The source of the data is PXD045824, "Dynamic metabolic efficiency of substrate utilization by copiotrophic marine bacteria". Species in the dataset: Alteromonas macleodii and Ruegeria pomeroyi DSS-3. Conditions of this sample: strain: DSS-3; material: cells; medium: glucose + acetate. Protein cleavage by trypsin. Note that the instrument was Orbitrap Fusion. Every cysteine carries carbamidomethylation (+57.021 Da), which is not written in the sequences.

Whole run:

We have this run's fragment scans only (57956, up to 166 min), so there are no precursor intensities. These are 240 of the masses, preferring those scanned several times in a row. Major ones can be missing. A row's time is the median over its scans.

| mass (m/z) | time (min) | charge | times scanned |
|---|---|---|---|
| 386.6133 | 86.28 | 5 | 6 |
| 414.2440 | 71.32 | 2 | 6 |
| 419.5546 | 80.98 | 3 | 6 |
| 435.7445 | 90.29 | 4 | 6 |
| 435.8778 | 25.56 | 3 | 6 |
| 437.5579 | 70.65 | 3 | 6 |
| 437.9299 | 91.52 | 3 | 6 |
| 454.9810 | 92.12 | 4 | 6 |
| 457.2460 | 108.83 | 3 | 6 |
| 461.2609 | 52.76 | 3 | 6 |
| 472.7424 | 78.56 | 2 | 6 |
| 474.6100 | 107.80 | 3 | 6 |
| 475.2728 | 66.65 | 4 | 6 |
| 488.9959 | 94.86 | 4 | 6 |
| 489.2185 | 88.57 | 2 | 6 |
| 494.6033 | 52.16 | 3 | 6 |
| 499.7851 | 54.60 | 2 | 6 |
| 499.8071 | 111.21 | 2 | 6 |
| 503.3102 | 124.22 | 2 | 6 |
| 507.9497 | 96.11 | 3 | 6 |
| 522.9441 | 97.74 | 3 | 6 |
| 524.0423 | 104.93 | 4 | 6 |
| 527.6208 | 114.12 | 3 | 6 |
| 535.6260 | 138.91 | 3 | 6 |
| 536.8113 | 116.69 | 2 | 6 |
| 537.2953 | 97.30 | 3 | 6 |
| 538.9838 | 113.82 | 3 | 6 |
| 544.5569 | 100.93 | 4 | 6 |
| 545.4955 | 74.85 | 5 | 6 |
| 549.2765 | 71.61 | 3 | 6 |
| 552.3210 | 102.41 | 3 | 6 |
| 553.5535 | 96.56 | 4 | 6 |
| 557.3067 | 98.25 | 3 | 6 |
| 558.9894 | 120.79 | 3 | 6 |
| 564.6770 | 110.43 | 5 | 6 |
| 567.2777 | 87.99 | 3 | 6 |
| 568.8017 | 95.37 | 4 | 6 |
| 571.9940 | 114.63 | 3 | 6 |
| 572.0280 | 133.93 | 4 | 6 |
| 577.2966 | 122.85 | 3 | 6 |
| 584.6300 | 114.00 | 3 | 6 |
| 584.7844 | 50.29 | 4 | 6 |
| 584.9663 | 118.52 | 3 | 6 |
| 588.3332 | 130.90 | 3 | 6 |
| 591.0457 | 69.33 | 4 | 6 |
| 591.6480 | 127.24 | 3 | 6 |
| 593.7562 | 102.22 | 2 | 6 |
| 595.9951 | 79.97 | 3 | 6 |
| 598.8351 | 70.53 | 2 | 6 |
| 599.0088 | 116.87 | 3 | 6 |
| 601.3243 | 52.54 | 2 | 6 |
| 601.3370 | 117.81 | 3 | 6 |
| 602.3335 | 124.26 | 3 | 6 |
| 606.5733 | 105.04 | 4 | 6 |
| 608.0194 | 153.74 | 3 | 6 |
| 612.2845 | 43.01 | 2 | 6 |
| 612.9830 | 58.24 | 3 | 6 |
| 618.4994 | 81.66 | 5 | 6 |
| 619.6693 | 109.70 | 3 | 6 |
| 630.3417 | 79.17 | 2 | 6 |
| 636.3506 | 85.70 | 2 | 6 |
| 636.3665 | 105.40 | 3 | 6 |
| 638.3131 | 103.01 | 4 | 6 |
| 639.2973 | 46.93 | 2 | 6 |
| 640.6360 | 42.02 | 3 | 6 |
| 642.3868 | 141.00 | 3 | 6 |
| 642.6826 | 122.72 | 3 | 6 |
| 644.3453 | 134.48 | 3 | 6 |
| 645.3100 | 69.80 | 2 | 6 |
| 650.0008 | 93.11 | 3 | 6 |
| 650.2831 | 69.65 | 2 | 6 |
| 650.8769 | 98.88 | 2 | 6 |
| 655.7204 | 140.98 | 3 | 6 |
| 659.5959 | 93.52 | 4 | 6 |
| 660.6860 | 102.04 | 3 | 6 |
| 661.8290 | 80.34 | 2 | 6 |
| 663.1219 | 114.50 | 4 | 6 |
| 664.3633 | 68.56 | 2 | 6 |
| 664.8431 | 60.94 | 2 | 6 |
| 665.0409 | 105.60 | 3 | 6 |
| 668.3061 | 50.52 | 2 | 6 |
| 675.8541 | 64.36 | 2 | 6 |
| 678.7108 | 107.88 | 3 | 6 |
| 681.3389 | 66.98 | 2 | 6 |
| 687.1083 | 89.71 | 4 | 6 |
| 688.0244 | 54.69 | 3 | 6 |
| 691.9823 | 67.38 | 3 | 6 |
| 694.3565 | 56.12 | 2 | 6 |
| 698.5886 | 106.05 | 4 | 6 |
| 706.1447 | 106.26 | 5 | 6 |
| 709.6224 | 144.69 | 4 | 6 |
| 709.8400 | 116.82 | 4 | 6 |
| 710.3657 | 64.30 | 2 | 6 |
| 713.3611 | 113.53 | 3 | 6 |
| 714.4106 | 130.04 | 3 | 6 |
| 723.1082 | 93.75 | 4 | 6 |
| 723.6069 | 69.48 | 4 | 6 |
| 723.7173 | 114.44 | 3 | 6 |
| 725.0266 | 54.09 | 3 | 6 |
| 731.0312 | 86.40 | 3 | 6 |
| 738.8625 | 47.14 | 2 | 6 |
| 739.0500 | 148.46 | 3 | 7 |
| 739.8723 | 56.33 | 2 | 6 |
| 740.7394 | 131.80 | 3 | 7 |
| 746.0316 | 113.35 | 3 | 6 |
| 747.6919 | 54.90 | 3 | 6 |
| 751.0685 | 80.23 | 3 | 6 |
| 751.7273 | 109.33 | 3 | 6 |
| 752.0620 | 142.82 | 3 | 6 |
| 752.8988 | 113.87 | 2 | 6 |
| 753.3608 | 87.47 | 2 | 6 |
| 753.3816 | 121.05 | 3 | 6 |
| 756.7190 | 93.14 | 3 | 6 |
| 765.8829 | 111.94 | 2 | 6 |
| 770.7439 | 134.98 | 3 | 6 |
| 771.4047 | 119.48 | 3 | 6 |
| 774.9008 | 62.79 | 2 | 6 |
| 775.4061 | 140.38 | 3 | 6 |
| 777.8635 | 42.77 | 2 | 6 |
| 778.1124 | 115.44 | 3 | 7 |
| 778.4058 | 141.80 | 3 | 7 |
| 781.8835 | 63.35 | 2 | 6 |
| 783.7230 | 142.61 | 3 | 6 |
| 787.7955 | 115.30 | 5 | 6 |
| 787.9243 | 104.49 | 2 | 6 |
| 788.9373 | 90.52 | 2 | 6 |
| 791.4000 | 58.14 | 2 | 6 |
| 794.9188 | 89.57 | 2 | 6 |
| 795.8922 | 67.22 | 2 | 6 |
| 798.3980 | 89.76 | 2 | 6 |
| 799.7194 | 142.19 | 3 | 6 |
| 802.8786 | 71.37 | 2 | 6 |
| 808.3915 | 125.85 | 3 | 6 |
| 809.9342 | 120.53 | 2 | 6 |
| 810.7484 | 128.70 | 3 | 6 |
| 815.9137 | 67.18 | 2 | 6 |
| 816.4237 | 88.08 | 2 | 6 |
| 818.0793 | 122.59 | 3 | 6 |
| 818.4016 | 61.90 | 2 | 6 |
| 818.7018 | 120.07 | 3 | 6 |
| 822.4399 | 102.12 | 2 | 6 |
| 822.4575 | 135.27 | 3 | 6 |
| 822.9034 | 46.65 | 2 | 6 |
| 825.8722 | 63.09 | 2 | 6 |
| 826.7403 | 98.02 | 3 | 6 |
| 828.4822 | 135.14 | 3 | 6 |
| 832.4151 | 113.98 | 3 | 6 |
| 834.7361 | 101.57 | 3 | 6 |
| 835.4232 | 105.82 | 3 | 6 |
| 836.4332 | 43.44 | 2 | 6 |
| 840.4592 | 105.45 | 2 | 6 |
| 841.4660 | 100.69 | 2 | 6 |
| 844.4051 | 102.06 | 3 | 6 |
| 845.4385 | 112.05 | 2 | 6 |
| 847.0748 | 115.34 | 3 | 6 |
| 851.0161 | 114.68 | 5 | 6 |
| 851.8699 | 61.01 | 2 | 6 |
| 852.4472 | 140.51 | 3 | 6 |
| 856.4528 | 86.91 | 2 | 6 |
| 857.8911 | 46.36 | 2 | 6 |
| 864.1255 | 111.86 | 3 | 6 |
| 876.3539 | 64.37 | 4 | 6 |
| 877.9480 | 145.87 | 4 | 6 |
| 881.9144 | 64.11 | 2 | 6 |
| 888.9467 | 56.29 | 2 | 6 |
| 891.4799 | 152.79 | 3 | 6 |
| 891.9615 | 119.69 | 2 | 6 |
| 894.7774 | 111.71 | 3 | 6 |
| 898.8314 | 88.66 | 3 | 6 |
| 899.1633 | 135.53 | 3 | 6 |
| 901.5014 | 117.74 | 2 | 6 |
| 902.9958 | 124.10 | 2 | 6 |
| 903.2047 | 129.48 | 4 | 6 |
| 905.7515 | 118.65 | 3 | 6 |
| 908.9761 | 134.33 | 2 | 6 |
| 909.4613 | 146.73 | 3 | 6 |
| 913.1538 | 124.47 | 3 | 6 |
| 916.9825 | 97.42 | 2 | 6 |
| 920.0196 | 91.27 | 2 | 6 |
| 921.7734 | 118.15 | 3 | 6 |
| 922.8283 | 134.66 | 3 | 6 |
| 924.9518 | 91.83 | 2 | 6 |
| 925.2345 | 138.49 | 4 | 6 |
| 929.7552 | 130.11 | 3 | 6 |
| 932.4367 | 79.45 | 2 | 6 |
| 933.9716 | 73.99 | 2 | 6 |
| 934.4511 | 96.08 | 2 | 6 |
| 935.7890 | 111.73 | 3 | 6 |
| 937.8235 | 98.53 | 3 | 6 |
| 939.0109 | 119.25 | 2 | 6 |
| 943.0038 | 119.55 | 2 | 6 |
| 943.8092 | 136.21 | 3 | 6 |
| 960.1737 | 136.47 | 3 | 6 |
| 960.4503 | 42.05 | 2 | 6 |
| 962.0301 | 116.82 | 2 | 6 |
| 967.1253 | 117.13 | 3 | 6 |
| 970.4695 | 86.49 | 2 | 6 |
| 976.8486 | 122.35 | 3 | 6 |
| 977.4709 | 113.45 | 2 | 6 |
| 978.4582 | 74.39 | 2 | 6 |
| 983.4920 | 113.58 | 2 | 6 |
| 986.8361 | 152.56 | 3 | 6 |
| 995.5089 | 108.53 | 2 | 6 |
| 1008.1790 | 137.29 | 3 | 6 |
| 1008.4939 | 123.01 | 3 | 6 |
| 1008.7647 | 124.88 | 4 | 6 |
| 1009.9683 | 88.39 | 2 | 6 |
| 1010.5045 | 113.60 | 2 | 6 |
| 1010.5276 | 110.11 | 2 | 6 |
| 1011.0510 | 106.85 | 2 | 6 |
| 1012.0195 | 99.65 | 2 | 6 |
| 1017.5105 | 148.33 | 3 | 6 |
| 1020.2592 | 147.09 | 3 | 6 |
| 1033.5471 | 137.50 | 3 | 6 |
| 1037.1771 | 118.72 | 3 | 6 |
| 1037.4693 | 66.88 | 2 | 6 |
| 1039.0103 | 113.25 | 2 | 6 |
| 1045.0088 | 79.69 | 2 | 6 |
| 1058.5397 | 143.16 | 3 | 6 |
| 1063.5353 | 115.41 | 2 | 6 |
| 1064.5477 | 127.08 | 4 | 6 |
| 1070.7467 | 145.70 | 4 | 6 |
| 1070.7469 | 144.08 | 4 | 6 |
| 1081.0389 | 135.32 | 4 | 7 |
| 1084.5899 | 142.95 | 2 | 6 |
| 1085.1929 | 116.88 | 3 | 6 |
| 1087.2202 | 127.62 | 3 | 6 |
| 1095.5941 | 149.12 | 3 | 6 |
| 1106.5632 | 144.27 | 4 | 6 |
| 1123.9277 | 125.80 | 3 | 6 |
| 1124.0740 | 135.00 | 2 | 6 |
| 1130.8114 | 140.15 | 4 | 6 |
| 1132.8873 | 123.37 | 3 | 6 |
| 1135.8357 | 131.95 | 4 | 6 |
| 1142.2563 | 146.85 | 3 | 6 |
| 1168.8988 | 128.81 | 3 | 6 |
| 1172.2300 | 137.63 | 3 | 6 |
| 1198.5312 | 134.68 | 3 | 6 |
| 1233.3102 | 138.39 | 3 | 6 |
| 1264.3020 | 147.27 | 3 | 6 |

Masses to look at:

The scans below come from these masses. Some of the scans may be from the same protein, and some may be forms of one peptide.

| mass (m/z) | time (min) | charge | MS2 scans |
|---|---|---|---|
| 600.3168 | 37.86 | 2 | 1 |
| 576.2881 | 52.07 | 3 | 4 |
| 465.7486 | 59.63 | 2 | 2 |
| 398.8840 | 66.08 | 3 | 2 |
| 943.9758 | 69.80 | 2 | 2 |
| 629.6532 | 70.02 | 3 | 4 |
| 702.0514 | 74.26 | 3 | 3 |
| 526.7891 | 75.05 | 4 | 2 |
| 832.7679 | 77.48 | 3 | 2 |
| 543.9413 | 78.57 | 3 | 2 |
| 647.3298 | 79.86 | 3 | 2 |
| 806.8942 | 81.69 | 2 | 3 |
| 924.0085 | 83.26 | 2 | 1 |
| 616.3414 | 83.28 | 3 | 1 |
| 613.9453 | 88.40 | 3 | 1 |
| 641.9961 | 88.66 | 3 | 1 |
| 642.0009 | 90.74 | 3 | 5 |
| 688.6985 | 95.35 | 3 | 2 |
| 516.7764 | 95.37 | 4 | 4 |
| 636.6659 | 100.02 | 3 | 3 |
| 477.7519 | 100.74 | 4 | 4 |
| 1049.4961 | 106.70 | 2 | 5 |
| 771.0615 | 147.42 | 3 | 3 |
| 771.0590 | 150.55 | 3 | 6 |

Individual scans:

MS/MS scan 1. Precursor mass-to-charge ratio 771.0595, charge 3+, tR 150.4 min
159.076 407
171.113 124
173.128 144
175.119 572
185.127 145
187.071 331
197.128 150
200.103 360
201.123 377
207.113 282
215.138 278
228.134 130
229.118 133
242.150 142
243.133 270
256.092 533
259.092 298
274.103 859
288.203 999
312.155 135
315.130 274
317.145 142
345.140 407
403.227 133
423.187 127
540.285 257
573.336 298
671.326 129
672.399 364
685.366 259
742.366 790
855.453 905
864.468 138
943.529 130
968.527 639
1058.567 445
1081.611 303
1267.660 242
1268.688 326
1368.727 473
Interpreted peaks: y1 175.119, y2 288.203, y3 403.227, y4 540.285, y5 671.326, y6 742.366, y7 855.453, y8 968.527, y9 1081.611, y11 1267.660, y12 1368.727, b2 159.076, b3 274.103, b4 345.140, b3-H2O 256.092, a4 317.145, internal VT-CO 173.128, internal AL 185.127, internal DA 187.071, internal AQ 200.103, internal VT 201.123, internal LE-CO 215.138, internal EV 229.118, internal QL 242.150, internal LE 243.133, internal EE 259.092, internal DAQ 315.130
Peptide: ASDAQLEEVTDALLLAMHDLR
Confidence: near certain, 99%
Not ruled out: none close
Source protein: Uncharacterized protein (SPO1263, Q5LTZ7)

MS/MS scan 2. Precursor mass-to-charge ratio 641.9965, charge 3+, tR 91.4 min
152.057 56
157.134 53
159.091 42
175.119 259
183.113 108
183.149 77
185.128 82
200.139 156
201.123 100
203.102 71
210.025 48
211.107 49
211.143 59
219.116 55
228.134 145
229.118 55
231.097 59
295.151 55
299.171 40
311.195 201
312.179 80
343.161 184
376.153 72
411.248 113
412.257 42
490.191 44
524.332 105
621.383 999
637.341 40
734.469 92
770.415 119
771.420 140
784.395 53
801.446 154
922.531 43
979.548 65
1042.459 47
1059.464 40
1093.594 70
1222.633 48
Interpreted peaks: y1 175.119, y2 312.179, y3 411.248, y4 524.332, y5 621.383, y5++ 311.195, y6 734.469, y8 922.531, y9 979.548, y10 1093.594, y11 1222.633, b2 228.134, b3 343.161, b10 1059.464, y2-NH3 295.151, b2-NH3 211.107, b10-NH3 1042.459, a2 200.139, internal IP-CO 183.149, internal DI-CO 201.123, internal IP 211.143, internal DI 229.118, internal DIM(ox) 376.153
Peptide: LNDIM(ox)VENGGMIPLVHR
Confidence: near certain, 99%
Not ruled out: none close
Source protein: Peptide/opine/nickel uptake family ABC transporter, periplasmic substrate-binding protein (SPO2814, Q5LPN4)

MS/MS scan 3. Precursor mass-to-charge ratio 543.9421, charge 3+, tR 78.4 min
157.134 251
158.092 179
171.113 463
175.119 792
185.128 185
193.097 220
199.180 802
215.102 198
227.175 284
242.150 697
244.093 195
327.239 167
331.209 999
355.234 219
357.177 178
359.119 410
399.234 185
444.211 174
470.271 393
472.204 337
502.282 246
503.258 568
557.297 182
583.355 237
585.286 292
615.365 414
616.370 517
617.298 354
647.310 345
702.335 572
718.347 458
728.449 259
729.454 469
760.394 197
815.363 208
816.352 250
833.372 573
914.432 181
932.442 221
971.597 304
Interpreted peaks: y1 175.119, y3 331.209, y5 503.258, y6 617.298, y7 718.347, y8 833.372, y9 932.442, b2 227.175, b6 585.286, y1-NH3 158.092, y8-H2O 815.363, y8-NH3 816.352, y9-H2O 914.432, a2 199.180, internal GI 171.113, internal VD 215.102, internal AGI 242.150, internal DAG 244.093, internal DAGI 357.177, internal DDAG 359.119
Peptide: LLDDAGIVDTNGDGVR
Confidence: near certain, 99%
Not ruled out: none close
Source protein: Peptide/opine/nickel uptake family ABC transporter, periplasmic substrate-binding protein (SPO2814, Q5LPN4)

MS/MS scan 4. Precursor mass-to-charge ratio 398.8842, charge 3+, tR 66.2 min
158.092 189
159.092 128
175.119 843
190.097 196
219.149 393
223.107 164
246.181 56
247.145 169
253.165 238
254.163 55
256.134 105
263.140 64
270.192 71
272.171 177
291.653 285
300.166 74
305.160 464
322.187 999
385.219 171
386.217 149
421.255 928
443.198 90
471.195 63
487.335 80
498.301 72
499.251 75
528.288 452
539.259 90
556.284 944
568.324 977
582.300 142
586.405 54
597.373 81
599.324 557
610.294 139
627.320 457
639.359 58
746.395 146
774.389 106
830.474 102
Interpreted peaks: y1 175.119, y2 322.187, y3 421.255, y4 568.324, y5 639.359, b2 270.192, b3 385.219, b5 556.284, b6 627.320, b7 774.389, y1-NH3 158.092, y2-NH3 305.160, b2-NH3 253.165, b5-NH3 539.259, b6-NH3 610.294, a5 528.288, a6 599.324, a7 746.395, internal FV-CO 219.149, internal FV 247.145, internal RDNG 443.198
Peptide: IRDNGAFVFR
Confidence: near certain, 98%
Not ruled out: none close
Source protein: Uncharacterized protein (SPO1263, Q5LTZ7)

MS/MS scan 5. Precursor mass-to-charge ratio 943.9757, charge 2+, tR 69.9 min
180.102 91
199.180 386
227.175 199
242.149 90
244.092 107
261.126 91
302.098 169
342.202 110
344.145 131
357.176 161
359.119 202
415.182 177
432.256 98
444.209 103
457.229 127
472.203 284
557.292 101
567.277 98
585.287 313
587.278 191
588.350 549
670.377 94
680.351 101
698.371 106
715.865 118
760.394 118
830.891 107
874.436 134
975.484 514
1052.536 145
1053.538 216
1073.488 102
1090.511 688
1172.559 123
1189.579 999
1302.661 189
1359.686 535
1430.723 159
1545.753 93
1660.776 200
Compared with scan 3, this peptide measures about 257.13 Da heavier. The peaks in common include scan 3's b2 and b6. Shifted by that mass: scan 3's y1 to 432.256 (y3 here), y3 to 588.350 (y5 here), y5 to 760.394 (y7 here), y6 to 874.436 (y8 here), y7 to 975.484 (y9 here).
Interpreted peaks: y3 432.256, y5 588.350, y7 760.394, y8 874.436, y9 975.484, y10 1090.511, y11 1189.579, y12 1302.661, y13 1359.686, y13++ 680.351, y14 1430.723, y14++ 715.865, y15 1545.753, y16 1660.776, y16++ 830.891, b2 227.175, b3 342.202, b4 457.229, b6 585.287, b7 698.371, y10-NH3 1073.488, y11-NH3 1172.559, b6-H2O 567.277, a2 199.180, a6 557.292, a7 670.377, internal AGI 242.149, internal DAG 244.092, internal DDA 302.098, internal LDD 344.145, internal DAGI 357.176, internal DDAG 359.119, internal LDDA 415.182
Peptide: LLDDAGIVDTNGDGVREK
Confidence: near certain, 99%
Not ruled out: none close
Source protein: Peptide/opine/nickel uptake family ABC transporter, periplasmic substrate-binding protein (SPO2814, Q5LPN4)

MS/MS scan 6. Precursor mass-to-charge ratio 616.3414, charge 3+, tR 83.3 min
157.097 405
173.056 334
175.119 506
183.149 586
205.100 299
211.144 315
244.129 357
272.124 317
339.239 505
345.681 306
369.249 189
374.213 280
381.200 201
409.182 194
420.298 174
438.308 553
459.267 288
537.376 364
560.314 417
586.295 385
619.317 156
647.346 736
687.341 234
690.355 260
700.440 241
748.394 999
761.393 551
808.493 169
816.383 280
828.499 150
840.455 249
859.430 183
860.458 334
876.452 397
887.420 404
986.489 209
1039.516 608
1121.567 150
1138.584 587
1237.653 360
Interpreted peaks: y1 175.119, y4 459.267, y5 560.314, y6 647.346, y7 748.394, y8 876.452, y9 1039.516, y10 1138.584, y11 1237.653, b2 173.056, b3 272.124, b8 808.493, y8-NH3 859.430, y10-NH3 1121.567, a3 244.129, internal GV 157.097, internal PL-CO 183.149, internal PL 211.144, internal PLK 339.239, internal VPLK 438.308, internal PLKVV 537.376, internal PLKVVY 700.440
Peptide: DGVPLKVVYQTSTNAVR
Confidence: near certain, 99%
Not ruled out: none close
Source protein: Peptide/opine/nickel uptake family ABC transporter, periplasmic substrate-binding protein (SPO2814, Q5LPN4)
Likely also present: HVGDPIAAVVAETPDQAR [z=3] - y3 374.213, b4 409.182, y5 586.295, b6 619.317, y6 687.341, b7 690.355, b8 761.393, y7 816.383, b9 860.458, y8 887.420, y9 986.489

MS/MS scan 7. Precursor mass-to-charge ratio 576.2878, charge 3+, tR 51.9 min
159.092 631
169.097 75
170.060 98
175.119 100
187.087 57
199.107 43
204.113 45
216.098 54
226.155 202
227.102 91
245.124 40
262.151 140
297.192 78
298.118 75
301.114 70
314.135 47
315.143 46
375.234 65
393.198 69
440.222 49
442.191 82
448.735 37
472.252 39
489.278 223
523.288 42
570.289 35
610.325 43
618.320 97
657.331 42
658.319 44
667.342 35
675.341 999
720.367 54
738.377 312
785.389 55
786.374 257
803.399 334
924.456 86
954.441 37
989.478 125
Interpreted peaks: y1 175.119, y2 262.151, y3 375.234, y4 489.278, y5 618.320, y6 675.341, y7 803.399, y8 989.478, b2 169.097, b3 297.192, b5 523.288, b6 610.325, b7 738.377, b8 924.456, y2-NH3 245.124, y4-NH3 472.252, y6-H2O 657.331, y6-NH3 658.319, y7-H2O 785.389, y7-NH3 786.374, y7-H2O++ 393.198, b7-H2O 720.367, p-H2O+++ 570.289, internal PE-CO 199.107, internal SQ 216.098, internal PK 226.155, internal PE 227.102, internal GEN 301.114, internal PES 314.135, internal QW 315.143, internal PESQ 442.191, internal PKPESQ 667.342, imm W 159.092
Peptide: APKPESQWQGENISR
Confidence: near certain, 99%
Not ruled out: none close
Source protein: Peptide/opine/nickel uptake family ABC transporter, periplasmic substrate-binding protein (SPO2814, Q5LPN4)

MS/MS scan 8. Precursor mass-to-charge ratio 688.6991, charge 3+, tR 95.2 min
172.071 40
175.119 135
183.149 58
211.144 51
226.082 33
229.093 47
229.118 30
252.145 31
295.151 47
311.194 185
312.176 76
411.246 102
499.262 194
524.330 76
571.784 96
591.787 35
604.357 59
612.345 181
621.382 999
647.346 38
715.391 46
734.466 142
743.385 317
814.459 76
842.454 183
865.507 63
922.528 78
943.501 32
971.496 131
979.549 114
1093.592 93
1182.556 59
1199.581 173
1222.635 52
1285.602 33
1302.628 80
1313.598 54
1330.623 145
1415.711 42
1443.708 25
Against scan 2, this peptide measures about 140.11 Da heavier. The peaks in common include that scan's y4, y5, y5++, y6, y8, y9, y10 and y11. Shifted by that mass: scan 2's b10 to 1199.581 (b11 here).
Interpreted peaks: y1 175.119, y2 312.176, y3 411.246, y4 524.330, y5 621.382, y5++ 311.194, y6 734.466, y7 865.507, y8 922.528, y9 979.549, y10 1093.592, y11 1222.635, b4 499.262, b5 612.345, b6 743.385, b7 842.454, b8 971.496, b10++ 571.784, b11 1199.581, b12 1330.623, b13 1443.708, y2-NH3 295.151, y5-NH3 604.357, b11-NH3 1182.556, b11-NH3++ 591.787, b12-NH3 1313.598, a6 715.391, a7 814.459, a8 943.501, a12 1302.628, a13 1415.711, internal NG 172.071, internal IP-CO 183.149, internal IP 211.144, internal NGG 229.093, internal DI 229.118
Peptide: RLNDIMVENGGMIPLVHR
Confidence: near certain, 99%
Not ruled out: none close
Source protein: Peptide/opine/nickel uptake family ABC transporter, periplasmic substrate-binding protein (SPO2814, Q5LPN4)

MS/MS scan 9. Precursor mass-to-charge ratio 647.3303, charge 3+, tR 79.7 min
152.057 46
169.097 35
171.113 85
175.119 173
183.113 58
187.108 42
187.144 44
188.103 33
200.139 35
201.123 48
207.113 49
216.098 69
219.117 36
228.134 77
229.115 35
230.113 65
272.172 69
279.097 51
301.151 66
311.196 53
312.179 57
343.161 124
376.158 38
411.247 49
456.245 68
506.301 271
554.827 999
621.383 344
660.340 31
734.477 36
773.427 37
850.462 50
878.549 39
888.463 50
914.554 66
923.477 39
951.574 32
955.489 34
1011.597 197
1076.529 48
Compared with scan 2, the neutral mass is about 16.00 Da heavier. The peaks in common include scan 2's b2, b3, y1, y2, y3, y5 and y5++.
Interpreted peaks: y1 175.119, y2 312.179, y3 411.247, y5 621.383, y5++ 311.196, b2 228.134, b3 343.161, b4 456.245, a2 200.139
Peptide: LNDIM(ox)VENGGM(ox)IPLVHR
Confidence: near certain, 99%
Not ruled out: none close
Source protein: Peptide/opine/nickel uptake family ABC transporter, periplasmic substrate-binding protein (SPO2814, Q5LPN4)

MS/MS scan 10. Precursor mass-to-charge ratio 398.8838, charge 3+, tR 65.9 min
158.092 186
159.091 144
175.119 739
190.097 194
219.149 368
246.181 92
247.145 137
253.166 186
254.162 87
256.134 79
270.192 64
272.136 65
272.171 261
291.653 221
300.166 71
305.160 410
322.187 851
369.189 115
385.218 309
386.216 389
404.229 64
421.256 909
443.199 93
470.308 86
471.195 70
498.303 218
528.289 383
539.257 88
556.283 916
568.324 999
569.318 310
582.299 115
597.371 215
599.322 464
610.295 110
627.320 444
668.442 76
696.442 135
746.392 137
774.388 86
The same precursor as scan 4 and at about the same time. The peaks in common include scan 4's b3, b5, b6, b7, y1, y2, y3 and y4.
Interpreted peaks: y1 175.119, y2 322.187, y3 421.256, y4 568.324, b2 270.192, b3 385.218, b5 556.283, b6 627.320, b7 774.388, y1-NH3 158.092, y2-NH3 305.160, y3-NH3 404.229, b2-NH3 253.166, b5-NH3 539.257, b6-NH3 610.295, a5 528.289, a6 599.322, a7 746.392, internal FV-CO 219.149, internal FV 247.145, internal RD 272.136, internal RDNG 443.199
Peptide: IRDNGAFVFR
Confidence: near certain, 98%
Not ruled out: none close
Source protein: Uncharacterized protein (SPO1263, Q5LTZ7)

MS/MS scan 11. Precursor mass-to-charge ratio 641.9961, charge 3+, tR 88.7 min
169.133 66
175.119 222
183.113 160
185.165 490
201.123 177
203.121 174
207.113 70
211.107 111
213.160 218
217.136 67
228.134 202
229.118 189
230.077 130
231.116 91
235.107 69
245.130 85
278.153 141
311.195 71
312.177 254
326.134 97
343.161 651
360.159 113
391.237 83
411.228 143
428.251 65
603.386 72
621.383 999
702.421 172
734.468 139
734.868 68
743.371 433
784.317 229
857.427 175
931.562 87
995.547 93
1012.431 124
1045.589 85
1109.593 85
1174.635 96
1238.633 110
Same precursor as scan 2, but 3 min earlier. A modification may sit on another residue here, which would move the fragments between the two sites. The peaks in common include that scan's b2, b3, y1, y2, y5, y5++ and y6.
Interpreted peaks: y1 175.119, y2 312.177, y5 621.383, y5++ 311.195, y6 734.468, y9 995.547, y10 1109.593, y11 1238.633, y13++ 734.868, b2 228.134, b3 343.161, y10-CH4SO 1045.589, y11-CH4SO 1174.635, b2-NH3 211.107, b3-NH3 326.134, internal LV-CO 185.165, internal DI-CO 201.123, internal MV-CO 203.121, internal LV 213.160, internal IM-CO 217.136, internal DI 229.118, internal ND 230.077, internal MV 231.116, internal IM 245.130, internal DIM 360.159
Peptide: LNDIMVENGGM(ox)IPLVHR
Confidence: near certain, 99%
Not ruled out: none close
Source protein: Peptide/opine/nickel uptake family ABC transporter, periplasmic substrate-binding protein (SPO2814, Q5LPN4)

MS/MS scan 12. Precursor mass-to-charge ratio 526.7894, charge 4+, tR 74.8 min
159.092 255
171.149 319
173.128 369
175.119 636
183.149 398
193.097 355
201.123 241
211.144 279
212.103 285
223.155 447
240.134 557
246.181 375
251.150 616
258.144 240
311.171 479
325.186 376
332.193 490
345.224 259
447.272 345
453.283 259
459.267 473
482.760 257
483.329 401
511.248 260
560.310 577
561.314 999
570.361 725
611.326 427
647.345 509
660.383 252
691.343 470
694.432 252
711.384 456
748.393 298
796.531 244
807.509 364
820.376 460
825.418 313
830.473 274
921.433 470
Compared with scan 6, this peptide measures about 257.13 Da heavier. The peaks in common include that scan's y1, y4, y5, y6 and y7.
Interpreted peaks: y1 175.119, y3 345.224, y4 459.267, y5 560.310, y6 647.345, y7 748.393, b2 258.144, b2-H2O 240.134, b5-H2O 511.248
Peptide: EKDGVPLKVVYQTSTNAVR
Confidence: very likely, 90%
Not ruled out: none close
Source protein: Peptide/opine/nickel uptake family ABC transporter, periplasmic substrate-binding protein (SPO2814, Q5LPN4)
Likely also present: HIPVNVTEDMIGQK [z=3] - b2 251.150, y3 332.193, b4 447.272, b5 561.314, b6 660.383, y6 691.343, y8 921.433

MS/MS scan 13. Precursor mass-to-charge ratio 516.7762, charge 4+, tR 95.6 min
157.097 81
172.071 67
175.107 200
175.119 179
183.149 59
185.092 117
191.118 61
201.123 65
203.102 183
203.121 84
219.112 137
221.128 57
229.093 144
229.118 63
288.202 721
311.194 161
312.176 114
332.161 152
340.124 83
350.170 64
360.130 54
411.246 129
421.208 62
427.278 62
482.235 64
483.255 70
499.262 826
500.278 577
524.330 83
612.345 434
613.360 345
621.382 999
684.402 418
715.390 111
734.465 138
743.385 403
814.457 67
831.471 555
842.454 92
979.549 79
The same neutral mass as scan 8, at another charge and at about the same time. Recurring here: scan 8's y1, y2, y3, y4, y5, y5++, y6 and y9.
Interpreted peaks: y1 175.119, y2 312.176, y3 411.246, y4 524.330, y5 621.382, y5++ 311.194, y6 734.465, y9 979.549, b4 499.262, b5 612.345, b6 743.385, b7 842.454, b4-NH3 482.235, a6 715.390, a7 814.457, internal NG 172.071, internal DI-CO 201.123, internal NGG 229.093, internal DI 229.118
Peptide: RLNDIMVENGGMIPLVHR
Confidence: near certain, 99%
Not ruled out: none close
Source protein: Peptide/opine/nickel uptake family ABC transporter, periplasmic substrate-binding protein (SPO2814, Q5LPN4)

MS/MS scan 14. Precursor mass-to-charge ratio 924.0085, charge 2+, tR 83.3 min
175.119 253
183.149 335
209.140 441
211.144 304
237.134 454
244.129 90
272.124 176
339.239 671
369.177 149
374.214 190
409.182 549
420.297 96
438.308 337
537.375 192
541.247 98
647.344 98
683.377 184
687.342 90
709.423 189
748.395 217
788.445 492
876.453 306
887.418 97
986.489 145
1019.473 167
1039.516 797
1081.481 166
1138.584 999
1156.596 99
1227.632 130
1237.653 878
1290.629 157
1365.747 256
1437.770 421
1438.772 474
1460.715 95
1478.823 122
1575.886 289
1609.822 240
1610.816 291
The same neutral mass as scan 6, in a different charge state and at about the same time. The peaks in common include scan 6's b3, y1, y6, y7, y8, y9, y10 and y11.
Interpreted peaks: y1 175.119, y6 647.344, y7 748.395, y8 876.453, y9 1039.516, y10 1138.584, y11 1237.653, y12 1365.747, y12++ 683.377, y13 1478.823, y14 1575.886, y14++ 788.445, b3 272.124, b4 369.177, b7 709.423, a3 244.129, internal PL-CO 183.149, internal PL 211.144, internal PLK 339.239, internal VPLK 438.308, internal PLKVV 537.375
Peptide: DGVPLKVVYQTSTNAVR
Confidence: near certain, 99%
Not ruled out: none close
Source protein: Peptide/opine/nickel uptake family ABC transporter, periplasmic substrate-binding protein (SPO2814, Q5LPN4)
Likely also present: HVGDPIAAVVAETPDQAR [z=2] - b2 237.134, y3 374.214, b4 409.182, y6 687.342, y8 887.418, y9 986.489, y11 1156.596, y12 1227.632, y14 1437.770, y16 1609.822

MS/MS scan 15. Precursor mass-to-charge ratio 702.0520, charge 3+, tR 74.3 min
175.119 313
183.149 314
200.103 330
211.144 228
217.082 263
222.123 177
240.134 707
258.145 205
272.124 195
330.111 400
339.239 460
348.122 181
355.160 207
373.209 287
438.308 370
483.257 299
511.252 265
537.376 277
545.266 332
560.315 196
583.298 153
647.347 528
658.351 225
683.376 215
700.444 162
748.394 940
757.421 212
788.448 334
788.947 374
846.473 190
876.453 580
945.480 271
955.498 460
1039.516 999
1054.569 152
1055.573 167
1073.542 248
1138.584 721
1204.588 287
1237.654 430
Same neutral mass as scan 12, in a different charge state. The peaks in common include scan 12's b2, y1, y5, y6 and y7.
Interpreted peaks: y1 175.119, y5 560.315, y6 647.347, y7 748.394, y8 876.453, y9 1039.516, y10 1138.584, y11 1237.654, y12++ 683.376, y14++ 788.448, b2 258.145, b2-H2O 240.134, b3-H2O 355.160, b5-H2O 511.252, internal PL-CO 183.149, internal PL 211.144, internal DGV 272.124, internal PLK 339.239, internal VPLK 438.308, internal PLKVV 537.376, internal PLKVVY 700.444, y14++ 13C 788.947
Peptide: EKDGVPLKVVYQTSTNAVR
Confidence: near certain, 99%
Not ruled out: none close
Source protein: Peptide/opine/nickel uptake family ABC transporter, periplasmic substrate-binding protein (SPO2814, Q5LPN4)
Likely also present: AQMGAGMVLPSEGR [z=2] - b2 200.103, y5 545.266, y6 658.351, y7 757.421, y9 945.480, y11 1073.542, y12 1204.588

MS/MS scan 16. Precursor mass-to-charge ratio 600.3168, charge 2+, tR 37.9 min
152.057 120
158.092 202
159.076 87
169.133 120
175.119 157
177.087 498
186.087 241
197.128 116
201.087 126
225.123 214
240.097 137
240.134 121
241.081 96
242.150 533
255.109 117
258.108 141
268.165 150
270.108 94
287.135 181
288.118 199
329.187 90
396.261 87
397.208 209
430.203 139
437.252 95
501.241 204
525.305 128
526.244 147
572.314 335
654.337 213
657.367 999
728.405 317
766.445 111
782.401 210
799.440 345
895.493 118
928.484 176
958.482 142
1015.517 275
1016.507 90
Interpreted peaks: y2 177.087, y9 958.482, b2 242.150, b7 766.445, b8 895.493, y2-H2O 159.076, y3-H2O 287.135, y3-NH3 288.118, b2-NH3 225.123, internal PVA 268.165, internal KPVA 396.261, internal PVAE 397.208
Peptide: LQKPVAEEQSA
Confidence: very likely, 90%
Not ruled out: none close
Source protein: Oligopeptide/dipeptide ABC transporter, ATP-binding protein (SPO3777, Q5LLY8)

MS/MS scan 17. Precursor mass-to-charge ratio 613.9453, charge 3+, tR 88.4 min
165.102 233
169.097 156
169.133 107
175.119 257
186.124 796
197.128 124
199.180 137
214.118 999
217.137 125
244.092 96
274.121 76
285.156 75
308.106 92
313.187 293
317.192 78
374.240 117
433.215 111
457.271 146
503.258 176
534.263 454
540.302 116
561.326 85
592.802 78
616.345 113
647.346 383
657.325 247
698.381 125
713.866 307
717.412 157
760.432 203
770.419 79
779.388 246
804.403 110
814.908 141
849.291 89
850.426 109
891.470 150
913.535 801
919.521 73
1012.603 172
Interpreted peaks: y1 175.119, y4 433.215, y5 534.263, y6 647.346, y7 760.432, y8 891.470, b2 274.121, b7 849.291
Peptide: ICSEEDDVMLITNSGR isolated at M+1
Confidence: very likely, 90%
Not ruled out: none close
Source protein: DNA gyrase subunit A (gyrA, Q5LRS4)
Likely also present: NVVPVTLELGGK [z=2] - b2 214.118, b3 313.187, y4 374.240, y7 717.412, y9 913.535, y10 1012.603

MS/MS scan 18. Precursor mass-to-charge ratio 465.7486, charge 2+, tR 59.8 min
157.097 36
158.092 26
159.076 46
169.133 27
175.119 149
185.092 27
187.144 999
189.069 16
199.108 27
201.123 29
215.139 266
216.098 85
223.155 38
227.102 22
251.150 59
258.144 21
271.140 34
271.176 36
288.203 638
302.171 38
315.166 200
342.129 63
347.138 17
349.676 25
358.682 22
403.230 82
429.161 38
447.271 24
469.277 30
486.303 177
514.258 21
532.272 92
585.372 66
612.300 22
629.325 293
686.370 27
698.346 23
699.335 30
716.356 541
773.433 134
Interpreted peaks: y1 175.119, y2 288.203, y3 403.230, y4 532.272, y5 629.325, y5++ 315.166, y6 716.356, y6++ 358.682, b2 215.139, b3 302.171, y1-NH3 158.092, y2-NH3 271.176, y4-H2O 514.258, y5-NH3 612.300, y6-H2O 698.346, y6-NH3 699.335, y6-H2O++ 349.676, a2 187.144, internal SP-CO 157.097, internal SP 185.092, internal PE-CO 199.108, internal LS 201.123, internal PE 227.102, internal PED 342.129, internal SPED 429.161
Peptide: TLSPEDLR
Confidence: near certain, 99%
Not ruled out: none close
Source protein: Uncharacterized protein (SPO1263, Q5LTZ7)
Likely also present: SAGMVPTIR [z=2] - b2 159.076, b3 216.098, b4 347.138, y4 486.303, y5 585.372, y7 773.433

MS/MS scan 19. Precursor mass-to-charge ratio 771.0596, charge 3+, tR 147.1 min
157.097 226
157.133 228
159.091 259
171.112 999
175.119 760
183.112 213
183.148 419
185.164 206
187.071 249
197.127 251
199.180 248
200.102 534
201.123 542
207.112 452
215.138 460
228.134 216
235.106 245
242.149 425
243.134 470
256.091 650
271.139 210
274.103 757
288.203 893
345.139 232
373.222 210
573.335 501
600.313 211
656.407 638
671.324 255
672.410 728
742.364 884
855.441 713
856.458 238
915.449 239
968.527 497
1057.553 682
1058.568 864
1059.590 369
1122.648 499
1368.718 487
Same precursor as scan 1, but 3 min earlier. The peaks in common include that scan's b4, y1, y2, y5, y6, y7, y8 and y12.
Interpreted peaks: y1 175.119, y2 288.203, y5 671.324, y6 742.364, y7 855.441, y8 968.527, y12 1368.718, b3 274.103, b4 345.139, b3-H2O 256.091
Peptide: ASDAQLEEVTDALLLAMHDLR
Confidence: very likely, 90%
Not ruled out: none close
Source protein: Uncharacterized protein (SPO1263, Q5LTZ7)

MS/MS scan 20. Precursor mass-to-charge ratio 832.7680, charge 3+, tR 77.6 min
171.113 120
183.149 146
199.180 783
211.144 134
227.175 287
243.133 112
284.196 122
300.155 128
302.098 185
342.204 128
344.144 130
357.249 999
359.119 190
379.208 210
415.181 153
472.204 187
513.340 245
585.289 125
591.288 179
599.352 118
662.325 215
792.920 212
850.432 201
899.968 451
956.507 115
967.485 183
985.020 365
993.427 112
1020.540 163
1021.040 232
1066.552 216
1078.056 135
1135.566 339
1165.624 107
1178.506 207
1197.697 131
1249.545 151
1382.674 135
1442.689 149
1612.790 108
Compared with scan 5, this peptide measures about 609.35 Da heavier. The peaks in common include scan 5's b2, b3 and b6. Moved by the same mass, divided by the ion's charge: that scan's y5 to 1197.697 (y11 here), y13++ to 985.020 (y19++ here), y14++ to 1020.540 (y20++ here), y16++ to 1135.566 (y22++ here).
Interpreted peaks: y3 357.249, y5 513.340, y11 1197.697, y11++ 599.352, y15++ 792.920, y16++ 850.432, y17++ 899.968, y18++ 956.507, y19++ 985.020, y20++ 1020.540, y21++ 1078.056, y22++ 1135.566, b2 227.175, b3 342.204, b6 585.289, a2 199.180, internal PL-CO 183.149, internal PL 211.144, internal DDA 302.098, internal LDD 344.144, internal DDAG 359.119, internal LDDA 415.181, y20++ 13C 1021.040
Peptide: LLDDAGIVDTNGDGVREKDGVPLK
Confidence: very likely, 90%
Not ruled out: none close
Source protein: Peptide/opine/nickel uptake family ABC transporter, periplasmic substrate-binding protein (SPO2814, Q5LPN4)
Likely also present: GIIEAGQDTDAPDFGR [z=2] - b2 171.113, b3 284.196, y3 379.208, y5 591.288, y6 662.325, y9 993.427, y11 1178.506, y12 1249.545

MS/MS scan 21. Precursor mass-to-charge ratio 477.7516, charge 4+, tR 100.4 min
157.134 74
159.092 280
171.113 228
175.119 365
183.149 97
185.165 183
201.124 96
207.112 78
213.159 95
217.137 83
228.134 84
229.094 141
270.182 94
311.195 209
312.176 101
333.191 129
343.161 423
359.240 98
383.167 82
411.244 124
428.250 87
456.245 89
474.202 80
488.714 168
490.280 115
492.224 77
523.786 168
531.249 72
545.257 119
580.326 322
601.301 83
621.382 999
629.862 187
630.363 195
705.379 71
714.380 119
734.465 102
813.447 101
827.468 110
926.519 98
Against scan 11, this peptide measures about 15.99 Da lighter. Shared peaks include scan 11's b2, b3, y1, y2, y5, y5++ and y6.
Interpreted peaks: y1 175.119, y2 312.176, y3 411.244, y5 621.382, y5++ 311.195, y6 734.465, y9++ 490.280, b2 228.134, b3 343.161, b4 456.245, a4 428.250, internal LV-CO 185.165, internal LV 213.159, internal NGG 229.094, internal NDIM 474.202
Peptide: LNDIMVENGGMIPLVHR
Confidence: near certain, 99%
Not ruled out: none close
Source protein: Peptide/opine/nickel uptake family ABC transporter, periplasmic substrate-binding protein (SPO2814, Q5LPN4)

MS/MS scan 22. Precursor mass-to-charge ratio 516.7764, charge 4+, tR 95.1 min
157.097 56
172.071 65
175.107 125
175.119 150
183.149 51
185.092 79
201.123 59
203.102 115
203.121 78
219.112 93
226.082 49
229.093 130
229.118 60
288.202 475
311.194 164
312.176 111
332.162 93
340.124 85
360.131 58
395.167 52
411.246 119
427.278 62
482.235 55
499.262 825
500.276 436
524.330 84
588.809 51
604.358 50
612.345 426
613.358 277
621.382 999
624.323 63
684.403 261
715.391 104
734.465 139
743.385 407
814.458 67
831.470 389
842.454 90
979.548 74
The same precursor as scan 13 and at about the same time. The peaks in common include that scan's y1, y2, y3, y4, y5, y5++, y6 and y9.
Interpreted peaks: y1 175.119, y2 312.176, y3 411.246, y4 524.330, y5 621.382, y5++ 311.194, y6 734.465, y9 979.548, b4 499.262, b5 612.345, b6 743.385, b7 842.454, y5-NH3 604.358, b4-NH3 482.235, a6 715.391, a7 814.458, internal NG 172.071, internal DI-CO 201.123, internal NGG 229.093, internal DI 229.118, internal NGGM 360.131
Peptide: RLNDIMVENGGMIPLVHR
Confidence: near certain, 99%
Not ruled out: none close
Source protein: Peptide/opine/nickel uptake family ABC transporter, periplasmic substrate-binding protein (SPO2814, Q5LPN4)

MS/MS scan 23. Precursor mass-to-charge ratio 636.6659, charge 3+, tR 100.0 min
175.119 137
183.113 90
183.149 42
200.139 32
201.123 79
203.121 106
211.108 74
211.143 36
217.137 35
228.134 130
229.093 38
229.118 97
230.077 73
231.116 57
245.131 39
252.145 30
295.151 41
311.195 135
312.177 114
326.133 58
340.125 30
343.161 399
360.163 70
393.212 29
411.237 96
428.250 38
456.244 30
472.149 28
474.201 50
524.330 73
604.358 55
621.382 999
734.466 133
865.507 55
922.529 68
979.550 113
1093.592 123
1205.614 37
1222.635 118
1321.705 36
Same neutral mass as scan 21, at another charge and at about the same time. Recurring here: that scan's b2, b3, b4, y1, y2, y5, y5++ and y6.
Interpreted peaks: y1 175.119, y2 312.177, y4 524.330, y5 621.382, y5++ 311.195, y6 734.466, y7 865.507, y8 922.529, y9 979.550, y10 1093.592, y11 1222.635, y12 1321.705, b2 228.134, b3 343.161, b4 456.244, y2-NH3 295.151, y5-NH3 604.358, y11-NH3 1205.614, b2-NH3 211.108, b3-NH3 326.133, a2 200.139, a4 428.250, internal IP-CO 183.149, internal DI-CO 201.123, internal MV-CO 203.121, internal IP 211.143, internal IM-CO 217.137, internal NGG 229.093, internal DI 229.118, internal ND 230.077, internal MV 231.116, internal IM 245.131, internal NDIM 474.201
Peptide: LNDIMVENGGMIPLVHR
Confidence: near certain, 99%
Not ruled out: none close
Source protein: Peptide/opine/nickel uptake family ABC transporter, periplasmic substrate-binding protein (SPO2814, Q5LPN4)

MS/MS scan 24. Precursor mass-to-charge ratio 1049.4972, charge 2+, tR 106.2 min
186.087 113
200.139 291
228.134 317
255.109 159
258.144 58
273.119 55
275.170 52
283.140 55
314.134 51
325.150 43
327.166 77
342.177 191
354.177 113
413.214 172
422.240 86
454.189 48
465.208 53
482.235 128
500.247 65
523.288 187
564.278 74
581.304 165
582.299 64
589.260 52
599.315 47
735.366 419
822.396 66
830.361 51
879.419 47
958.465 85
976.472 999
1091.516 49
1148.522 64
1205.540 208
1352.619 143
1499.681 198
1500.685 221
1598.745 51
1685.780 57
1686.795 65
Interpreted peaks: y2 275.170, y3 422.240, y4 523.288, y6 735.366, y7 822.396, y8 879.419, y9 976.472, y11 1148.522, y12 1205.540, y13 1352.619, y14 1499.681, y15 1598.745, y16 1685.780, b2 228.134, b3 342.177, b4 413.214, b5 500.247, b6 599.315, y2-NH3 258.144, y9-H2O 958.465, b3-NH3 325.150, b5-H2O 482.235, b6-H2O 581.304, a2 200.139, internal NA 186.087, internal NAS-H2O 255.109, internal NAS 273.119, internal PDT 314.134, internal PDTFQ 589.260, y14 13C 1500.685, y16 13C 1686.795
Peptide: NINASVFFGGDPGSPDTFQK
Confidence: near certain, 99%
Not ruled out: none close
Source protein: Peptide/opine/nickel uptake family ABC transporter, periplasmic substrate-binding protein (SPO2814, Q5LPN4)

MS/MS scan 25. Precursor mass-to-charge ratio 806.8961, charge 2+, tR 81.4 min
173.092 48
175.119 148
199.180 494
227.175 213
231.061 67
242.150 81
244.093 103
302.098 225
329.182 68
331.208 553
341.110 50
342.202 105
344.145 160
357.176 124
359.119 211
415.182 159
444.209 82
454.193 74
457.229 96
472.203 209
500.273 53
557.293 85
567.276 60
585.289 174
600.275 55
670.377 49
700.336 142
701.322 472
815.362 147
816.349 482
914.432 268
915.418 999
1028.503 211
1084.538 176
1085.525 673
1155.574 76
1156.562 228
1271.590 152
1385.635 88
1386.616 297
Against scan 3, this peptide measures about 17.03 Da lighter. The peaks in common include scan 3's b2, b6, y1 and y3. Shifted by that mass: scan 3's y6 to 600.275, y7 to 701.322, y8 to 816.349, y9 to 915.418.
Interpreted peaks: y1 175.119, y3 331.208, y6 600.275, y7 701.322, y8 816.349, y9 915.418, y10 1028.503, y11 1085.525, y12 1156.562, y13 1271.590, y14 1386.616, b2 227.175, b3 342.202, b4 457.229, b6 585.289, b6-H2O 567.276, a2 199.180, a6 557.293, internal DD 231.061, internal AGI 242.150, internal DAG 244.093, internal DDA 302.098, internal LDD 344.145, internal DAGI 357.176, internal DDAG 359.119, internal LDDA 415.182
Peptide: LLDDAGIVDTN(-nh3)GDGVR
Confidence: likely, 70%
Not ruled out: none close
Source protein: Peptide/opine/nickel uptake family ABC transporter, periplasmic substrate-binding protein (SPO2814, Q5LPN4), if the peptide is right

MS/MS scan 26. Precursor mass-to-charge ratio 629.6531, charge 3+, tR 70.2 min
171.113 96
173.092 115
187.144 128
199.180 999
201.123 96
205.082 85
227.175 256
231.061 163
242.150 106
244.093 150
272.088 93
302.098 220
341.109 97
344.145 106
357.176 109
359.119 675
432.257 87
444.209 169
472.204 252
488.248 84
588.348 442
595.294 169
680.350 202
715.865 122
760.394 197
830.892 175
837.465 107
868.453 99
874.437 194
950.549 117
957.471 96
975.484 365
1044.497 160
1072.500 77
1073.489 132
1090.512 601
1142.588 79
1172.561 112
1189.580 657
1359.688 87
Same neutral mass as scan 5, in a different charge state and at about the same time. Recurring here: that scan's y8, y9, y10, y11, y13, y13++, y14++ and y16++.
Interpreted peaks: y3 432.257, y5 588.348, y7 760.394, y8 874.437, y9 975.484, y9++ 488.248, y10 1090.512, y11 1189.580, y11++ 595.294, y13 1359.688, y13++ 680.350, y14++ 715.865, y16++ 830.892, b2 227.175, y9-H2O 957.471, y10-H2O 1072.500, y10-NH3 1073.489, y11-NH3 1172.561, a2 199.180, internal GI 171.113, internal DD 231.061, internal AGI 242.150, internal DAG 244.093, internal DDA 302.098, internal LDD 344.145, internal DAGI 357.176, internal DDAG 359.119
Peptide: LLDDAGIVDTNGDGVREK
Confidence: near certain, 99%
Not ruled out: none close
Source protein: Peptide/opine/nickel uptake family ABC transporter, periplasmic substrate-binding protein (SPO2814, Q5LPN4)

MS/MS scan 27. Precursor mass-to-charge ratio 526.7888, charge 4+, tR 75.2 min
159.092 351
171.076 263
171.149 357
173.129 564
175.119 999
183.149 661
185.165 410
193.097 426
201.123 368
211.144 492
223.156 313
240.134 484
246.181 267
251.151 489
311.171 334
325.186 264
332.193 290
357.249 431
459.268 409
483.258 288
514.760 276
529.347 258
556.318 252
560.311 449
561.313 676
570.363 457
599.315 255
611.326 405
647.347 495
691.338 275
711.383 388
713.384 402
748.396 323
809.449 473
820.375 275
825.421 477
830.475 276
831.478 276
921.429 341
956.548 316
Same precursor as scan 12 and at about the same time. Shared peaks include that scan's y1, y4, y5, y6 and y7.
Interpreted peaks: y1 175.119, y4 459.268, y5 560.311, y6 647.347, y7 748.396, b2-H2O 240.134
Peptide: EKDGVPLKVVYQTSTNAVR
Confidence: very likely, 90%
Not ruled out: none close
Source protein: Peptide/opine/nickel uptake family ABC transporter, periplasmic substrate-binding protein (SPO2814, Q5LPN4)

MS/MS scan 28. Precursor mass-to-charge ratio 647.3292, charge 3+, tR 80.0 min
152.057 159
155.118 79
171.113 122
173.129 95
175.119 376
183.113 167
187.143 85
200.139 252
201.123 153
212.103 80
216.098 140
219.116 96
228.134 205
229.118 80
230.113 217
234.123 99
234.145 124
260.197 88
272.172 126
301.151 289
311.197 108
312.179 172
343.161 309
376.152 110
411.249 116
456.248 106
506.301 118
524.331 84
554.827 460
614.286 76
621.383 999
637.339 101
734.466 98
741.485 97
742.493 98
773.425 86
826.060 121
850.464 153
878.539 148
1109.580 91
Same precursor as scan 9 and at about the same time. Recurring here: that scan's b2, b3, b4, y1, y2, y3, y5 and y5++.
Interpreted peaks: y1 175.119, y2 312.179, y3 411.249, y4 524.331, y5 621.383, y5++ 311.197, y6 734.466, y10 1109.580, b2 228.134, b3 343.161, b4 456.248, a2 200.139, internal DI-CO 201.123, internal DI 229.118, internal DIM(ox) 376.152
Peptide: LNDIM(ox)VENGGM(ox)IPLVHR
Confidence: near certain, 99%
Not ruled out: none close
Source protein: Peptide/opine/nickel uptake family ABC transporter, periplasmic substrate-binding protein (SPO2814, Q5LPN4)

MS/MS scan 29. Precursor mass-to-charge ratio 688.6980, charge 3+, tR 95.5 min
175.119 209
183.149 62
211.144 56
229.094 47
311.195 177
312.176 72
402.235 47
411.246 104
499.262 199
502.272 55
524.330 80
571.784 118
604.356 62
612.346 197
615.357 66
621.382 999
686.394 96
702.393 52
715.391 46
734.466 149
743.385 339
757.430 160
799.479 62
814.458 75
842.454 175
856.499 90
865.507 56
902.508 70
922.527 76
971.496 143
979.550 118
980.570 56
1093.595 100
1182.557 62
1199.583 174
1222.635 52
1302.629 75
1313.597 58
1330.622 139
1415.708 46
The same precursor as scan 8 and at about the same time. Recurring here: that scan's y5, y5++, y6, y7, y8, y9, y10 and y11.
Interpreted peaks: y1 175.119, y2 312.176, y3 411.246, y4 524.330, y5 621.382, y5++ 311.195, y6 734.466, y7 865.507, y8 922.527, y9 979.550, y10 1093.595, y11 1222.635, b4 499.262, b5 612.346, b6 743.385, b7 842.454, b8 971.496, b10++ 571.784, b11 1199.583, b12 1330.622, y5-NH3 604.356, b11-NH3 1182.557, b12-NH3 1313.597, a6 715.391, a7 814.458, a12 1302.629, internal IP-CO 183.149, internal IP 211.144, internal NGG 229.094
Peptide: RLNDIMVENGGMIPLVHR
Confidence: near certain, 99%
Not ruled out: none close
Source protein: Peptide/opine/nickel uptake family ABC transporter, periplasmic substrate-binding protein (SPO2814, Q5LPN4)

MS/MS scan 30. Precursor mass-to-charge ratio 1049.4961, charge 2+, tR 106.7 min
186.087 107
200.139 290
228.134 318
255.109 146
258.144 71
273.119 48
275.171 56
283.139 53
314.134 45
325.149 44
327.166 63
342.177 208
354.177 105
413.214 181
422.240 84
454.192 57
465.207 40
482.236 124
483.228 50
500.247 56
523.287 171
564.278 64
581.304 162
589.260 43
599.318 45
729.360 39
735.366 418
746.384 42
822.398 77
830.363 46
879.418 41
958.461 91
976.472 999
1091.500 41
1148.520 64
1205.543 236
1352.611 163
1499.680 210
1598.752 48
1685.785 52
The same precursor as scan 24. The peaks in common include scan 24's y8, y9, y11, y12, y13, y14, y15 and y16.
Interpreted peaks: y2 275.171, y3 422.240, y4 523.287, y6 735.366, y7 822.398, y8 879.418, y9 976.472, y10 1091.500, y11 1148.520, y12 1205.543, y13 1352.611, y14 1499.680, y15 1598.752, y16 1685.785, b2 228.134, b3 342.177, b4 413.214, b5 500.247, b6 599.318, b7 746.384, y2-NH3 258.144, y9-H2O 958.461, b3-NH3 325.149, b5-H2O 482.236, b6-H2O 581.304, b7-NH3 729.360, a2 200.139, internal NA 186.087, internal NAS-H2O 255.109, internal NAS 273.119, internal PDT 314.134, internal PGSPD 454.192, internal PDTFQ 589.260
Peptide: NINASVFFGGDPGSPDTFQK
Confidence: near certain, 99%
Not ruled out: none close
Source protein: Peptide/opine/nickel uptake family ABC transporter, periplasmic substrate-binding protein (SPO2814, Q5LPN4)

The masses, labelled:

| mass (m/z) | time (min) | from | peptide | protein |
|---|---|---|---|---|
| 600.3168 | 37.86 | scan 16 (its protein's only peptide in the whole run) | LQKPVAEEQSA | Oligopeptide/dipeptide ABC transporter, ATP-binding protein (Q5LLY8) (rests on one peptide) |
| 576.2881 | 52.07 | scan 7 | APKPESQWQGENISR | Peptide/opine/nickel uptake family ABC transporter, periplasmic substrate-binding protein (Q5LPN4) |
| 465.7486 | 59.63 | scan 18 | TLSPEDLR | Uncharacterized protein (Q5LTZ7) |
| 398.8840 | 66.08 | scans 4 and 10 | IRDNGAFVFR | Uncharacterized protein (Q5LTZ7) |
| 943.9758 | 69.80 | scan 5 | LLDDAGIVDTNGDGVREK | Peptide/opine/nickel uptake family ABC transporter, periplasmic substrate-binding protein (Q5LPN4) |
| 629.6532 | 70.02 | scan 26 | LLDDAGIVDTNGDGVREK | Peptide/opine/nickel uptake family ABC transporter, periplasmic substrate-binding protein (Q5LPN4) |
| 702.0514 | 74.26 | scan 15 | EKDGVPLKVVYQTSTNAVR | Peptide/opine/nickel uptake family ABC transporter, periplasmic substrate-binding protein (Q5LPN4) |
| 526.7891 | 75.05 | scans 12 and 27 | EKDGVPLKVVYQTSTNAVR | Peptide/opine/nickel uptake family ABC transporter, periplasmic substrate-binding protein (Q5LPN4) |
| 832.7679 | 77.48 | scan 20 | LLDDAGIVDTNGDGVREKDGVPLK | Peptide/opine/nickel uptake family ABC transporter, periplasmic substrate-binding protein (Q5LPN4) |
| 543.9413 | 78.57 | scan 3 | LLDDAGIVDTNGDGVR | Peptide/opine/nickel uptake family ABC transporter, periplasmic substrate-binding protein (Q5LPN4) |
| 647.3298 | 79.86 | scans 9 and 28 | LNDIM(ox)VENGGM(ox)IPLVHR | Peptide/opine/nickel uptake family ABC transporter, periplasmic substrate-binding protein (Q5LPN4) |
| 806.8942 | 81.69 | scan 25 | LLDDAGIVDTN(-nh3)GDGVR (uncertain) | Peptide/opine/nickel uptake family ABC transporter, periplasmic substrate-binding protein (Q5LPN4), if the peptide is right |
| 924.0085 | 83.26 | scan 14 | DGVPLKVVYQTSTNAVR | Peptide/opine/nickel uptake family ABC transporter, periplasmic substrate-binding protein (Q5LPN4) |
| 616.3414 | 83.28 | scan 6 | DGVPLKVVYQTSTNAVR | Peptide/opine/nickel uptake family ABC transporter, periplasmic substrate-binding protein (Q5LPN4) |
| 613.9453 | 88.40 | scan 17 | ICSEEDDVMLITNSGR isolated at M+1 | gyrA |
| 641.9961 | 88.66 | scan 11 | LNDIMVENGGM(ox)IPLVHR | Peptide/opine/nickel uptake family ABC transporter, periplasmic substrate-binding protein (Q5LPN4) |
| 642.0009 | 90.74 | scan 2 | LNDIM(ox)VENGGMIPLVHR | Peptide/opine/nickel uptake family ABC transporter, periplasmic substrate-binding protein (Q5LPN4) |
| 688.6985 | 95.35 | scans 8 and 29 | RLNDIMVENGGMIPLVHR | Peptide/opine/nickel uptake family ABC transporter, periplasmic substrate-binding protein (Q5LPN4) |
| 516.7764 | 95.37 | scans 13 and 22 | RLNDIMVENGGMIPLVHR | Peptide/opine/nickel uptake family ABC transporter, periplasmic substrate-binding protein (Q5LPN4) |
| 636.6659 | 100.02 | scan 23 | LNDIMVENGGMIPLVHR | Peptide/opine/nickel uptake family ABC transporter, periplasmic substrate-binding protein (Q5LPN4) |
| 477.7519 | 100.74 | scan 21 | LNDIMVENGGMIPLVHR | Peptide/opine/nickel uptake family ABC transporter, periplasmic substrate-binding protein (Q5LPN4) |
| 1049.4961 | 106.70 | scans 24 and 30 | NINASVFFGGDPGSPDTFQK | Peptide/opine/nickel uptake family ABC transporter, periplasmic substrate-binding protein (Q5LPN4) |
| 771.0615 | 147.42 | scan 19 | ASDAQLEEVTDALLLAMHDLR | Uncharacterized protein (Q5LTZ7) |
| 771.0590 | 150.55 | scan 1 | ASDAQLEEVTDALLLAMHDLR | Uncharacterized protein (Q5LTZ7) |

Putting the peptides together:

- Scans 1, 4, 10, 18 and 19: 3 peptides of Uncharacterized protein (SPO1263, Q5LTZ7). These scans cover residues 12-21, 53-60 and 99-119 of its 133 residues.
- Scans 2, 3, 5, 6, 7, 8, 9, 11, 12, 13, 14, 15, 20, 21, 22, 23, 24, 26, 27, 28, 29 and 30: 9 peptides of Peptide/opine/nickel uptake family ABC transporter, periplasmic substrate-binding protein (SPO2814, Q5LPN4). These scans cover residues 378-412, 434-453, 482-496 and 524-541 of its 573 residues. Scan 25 may belong here too.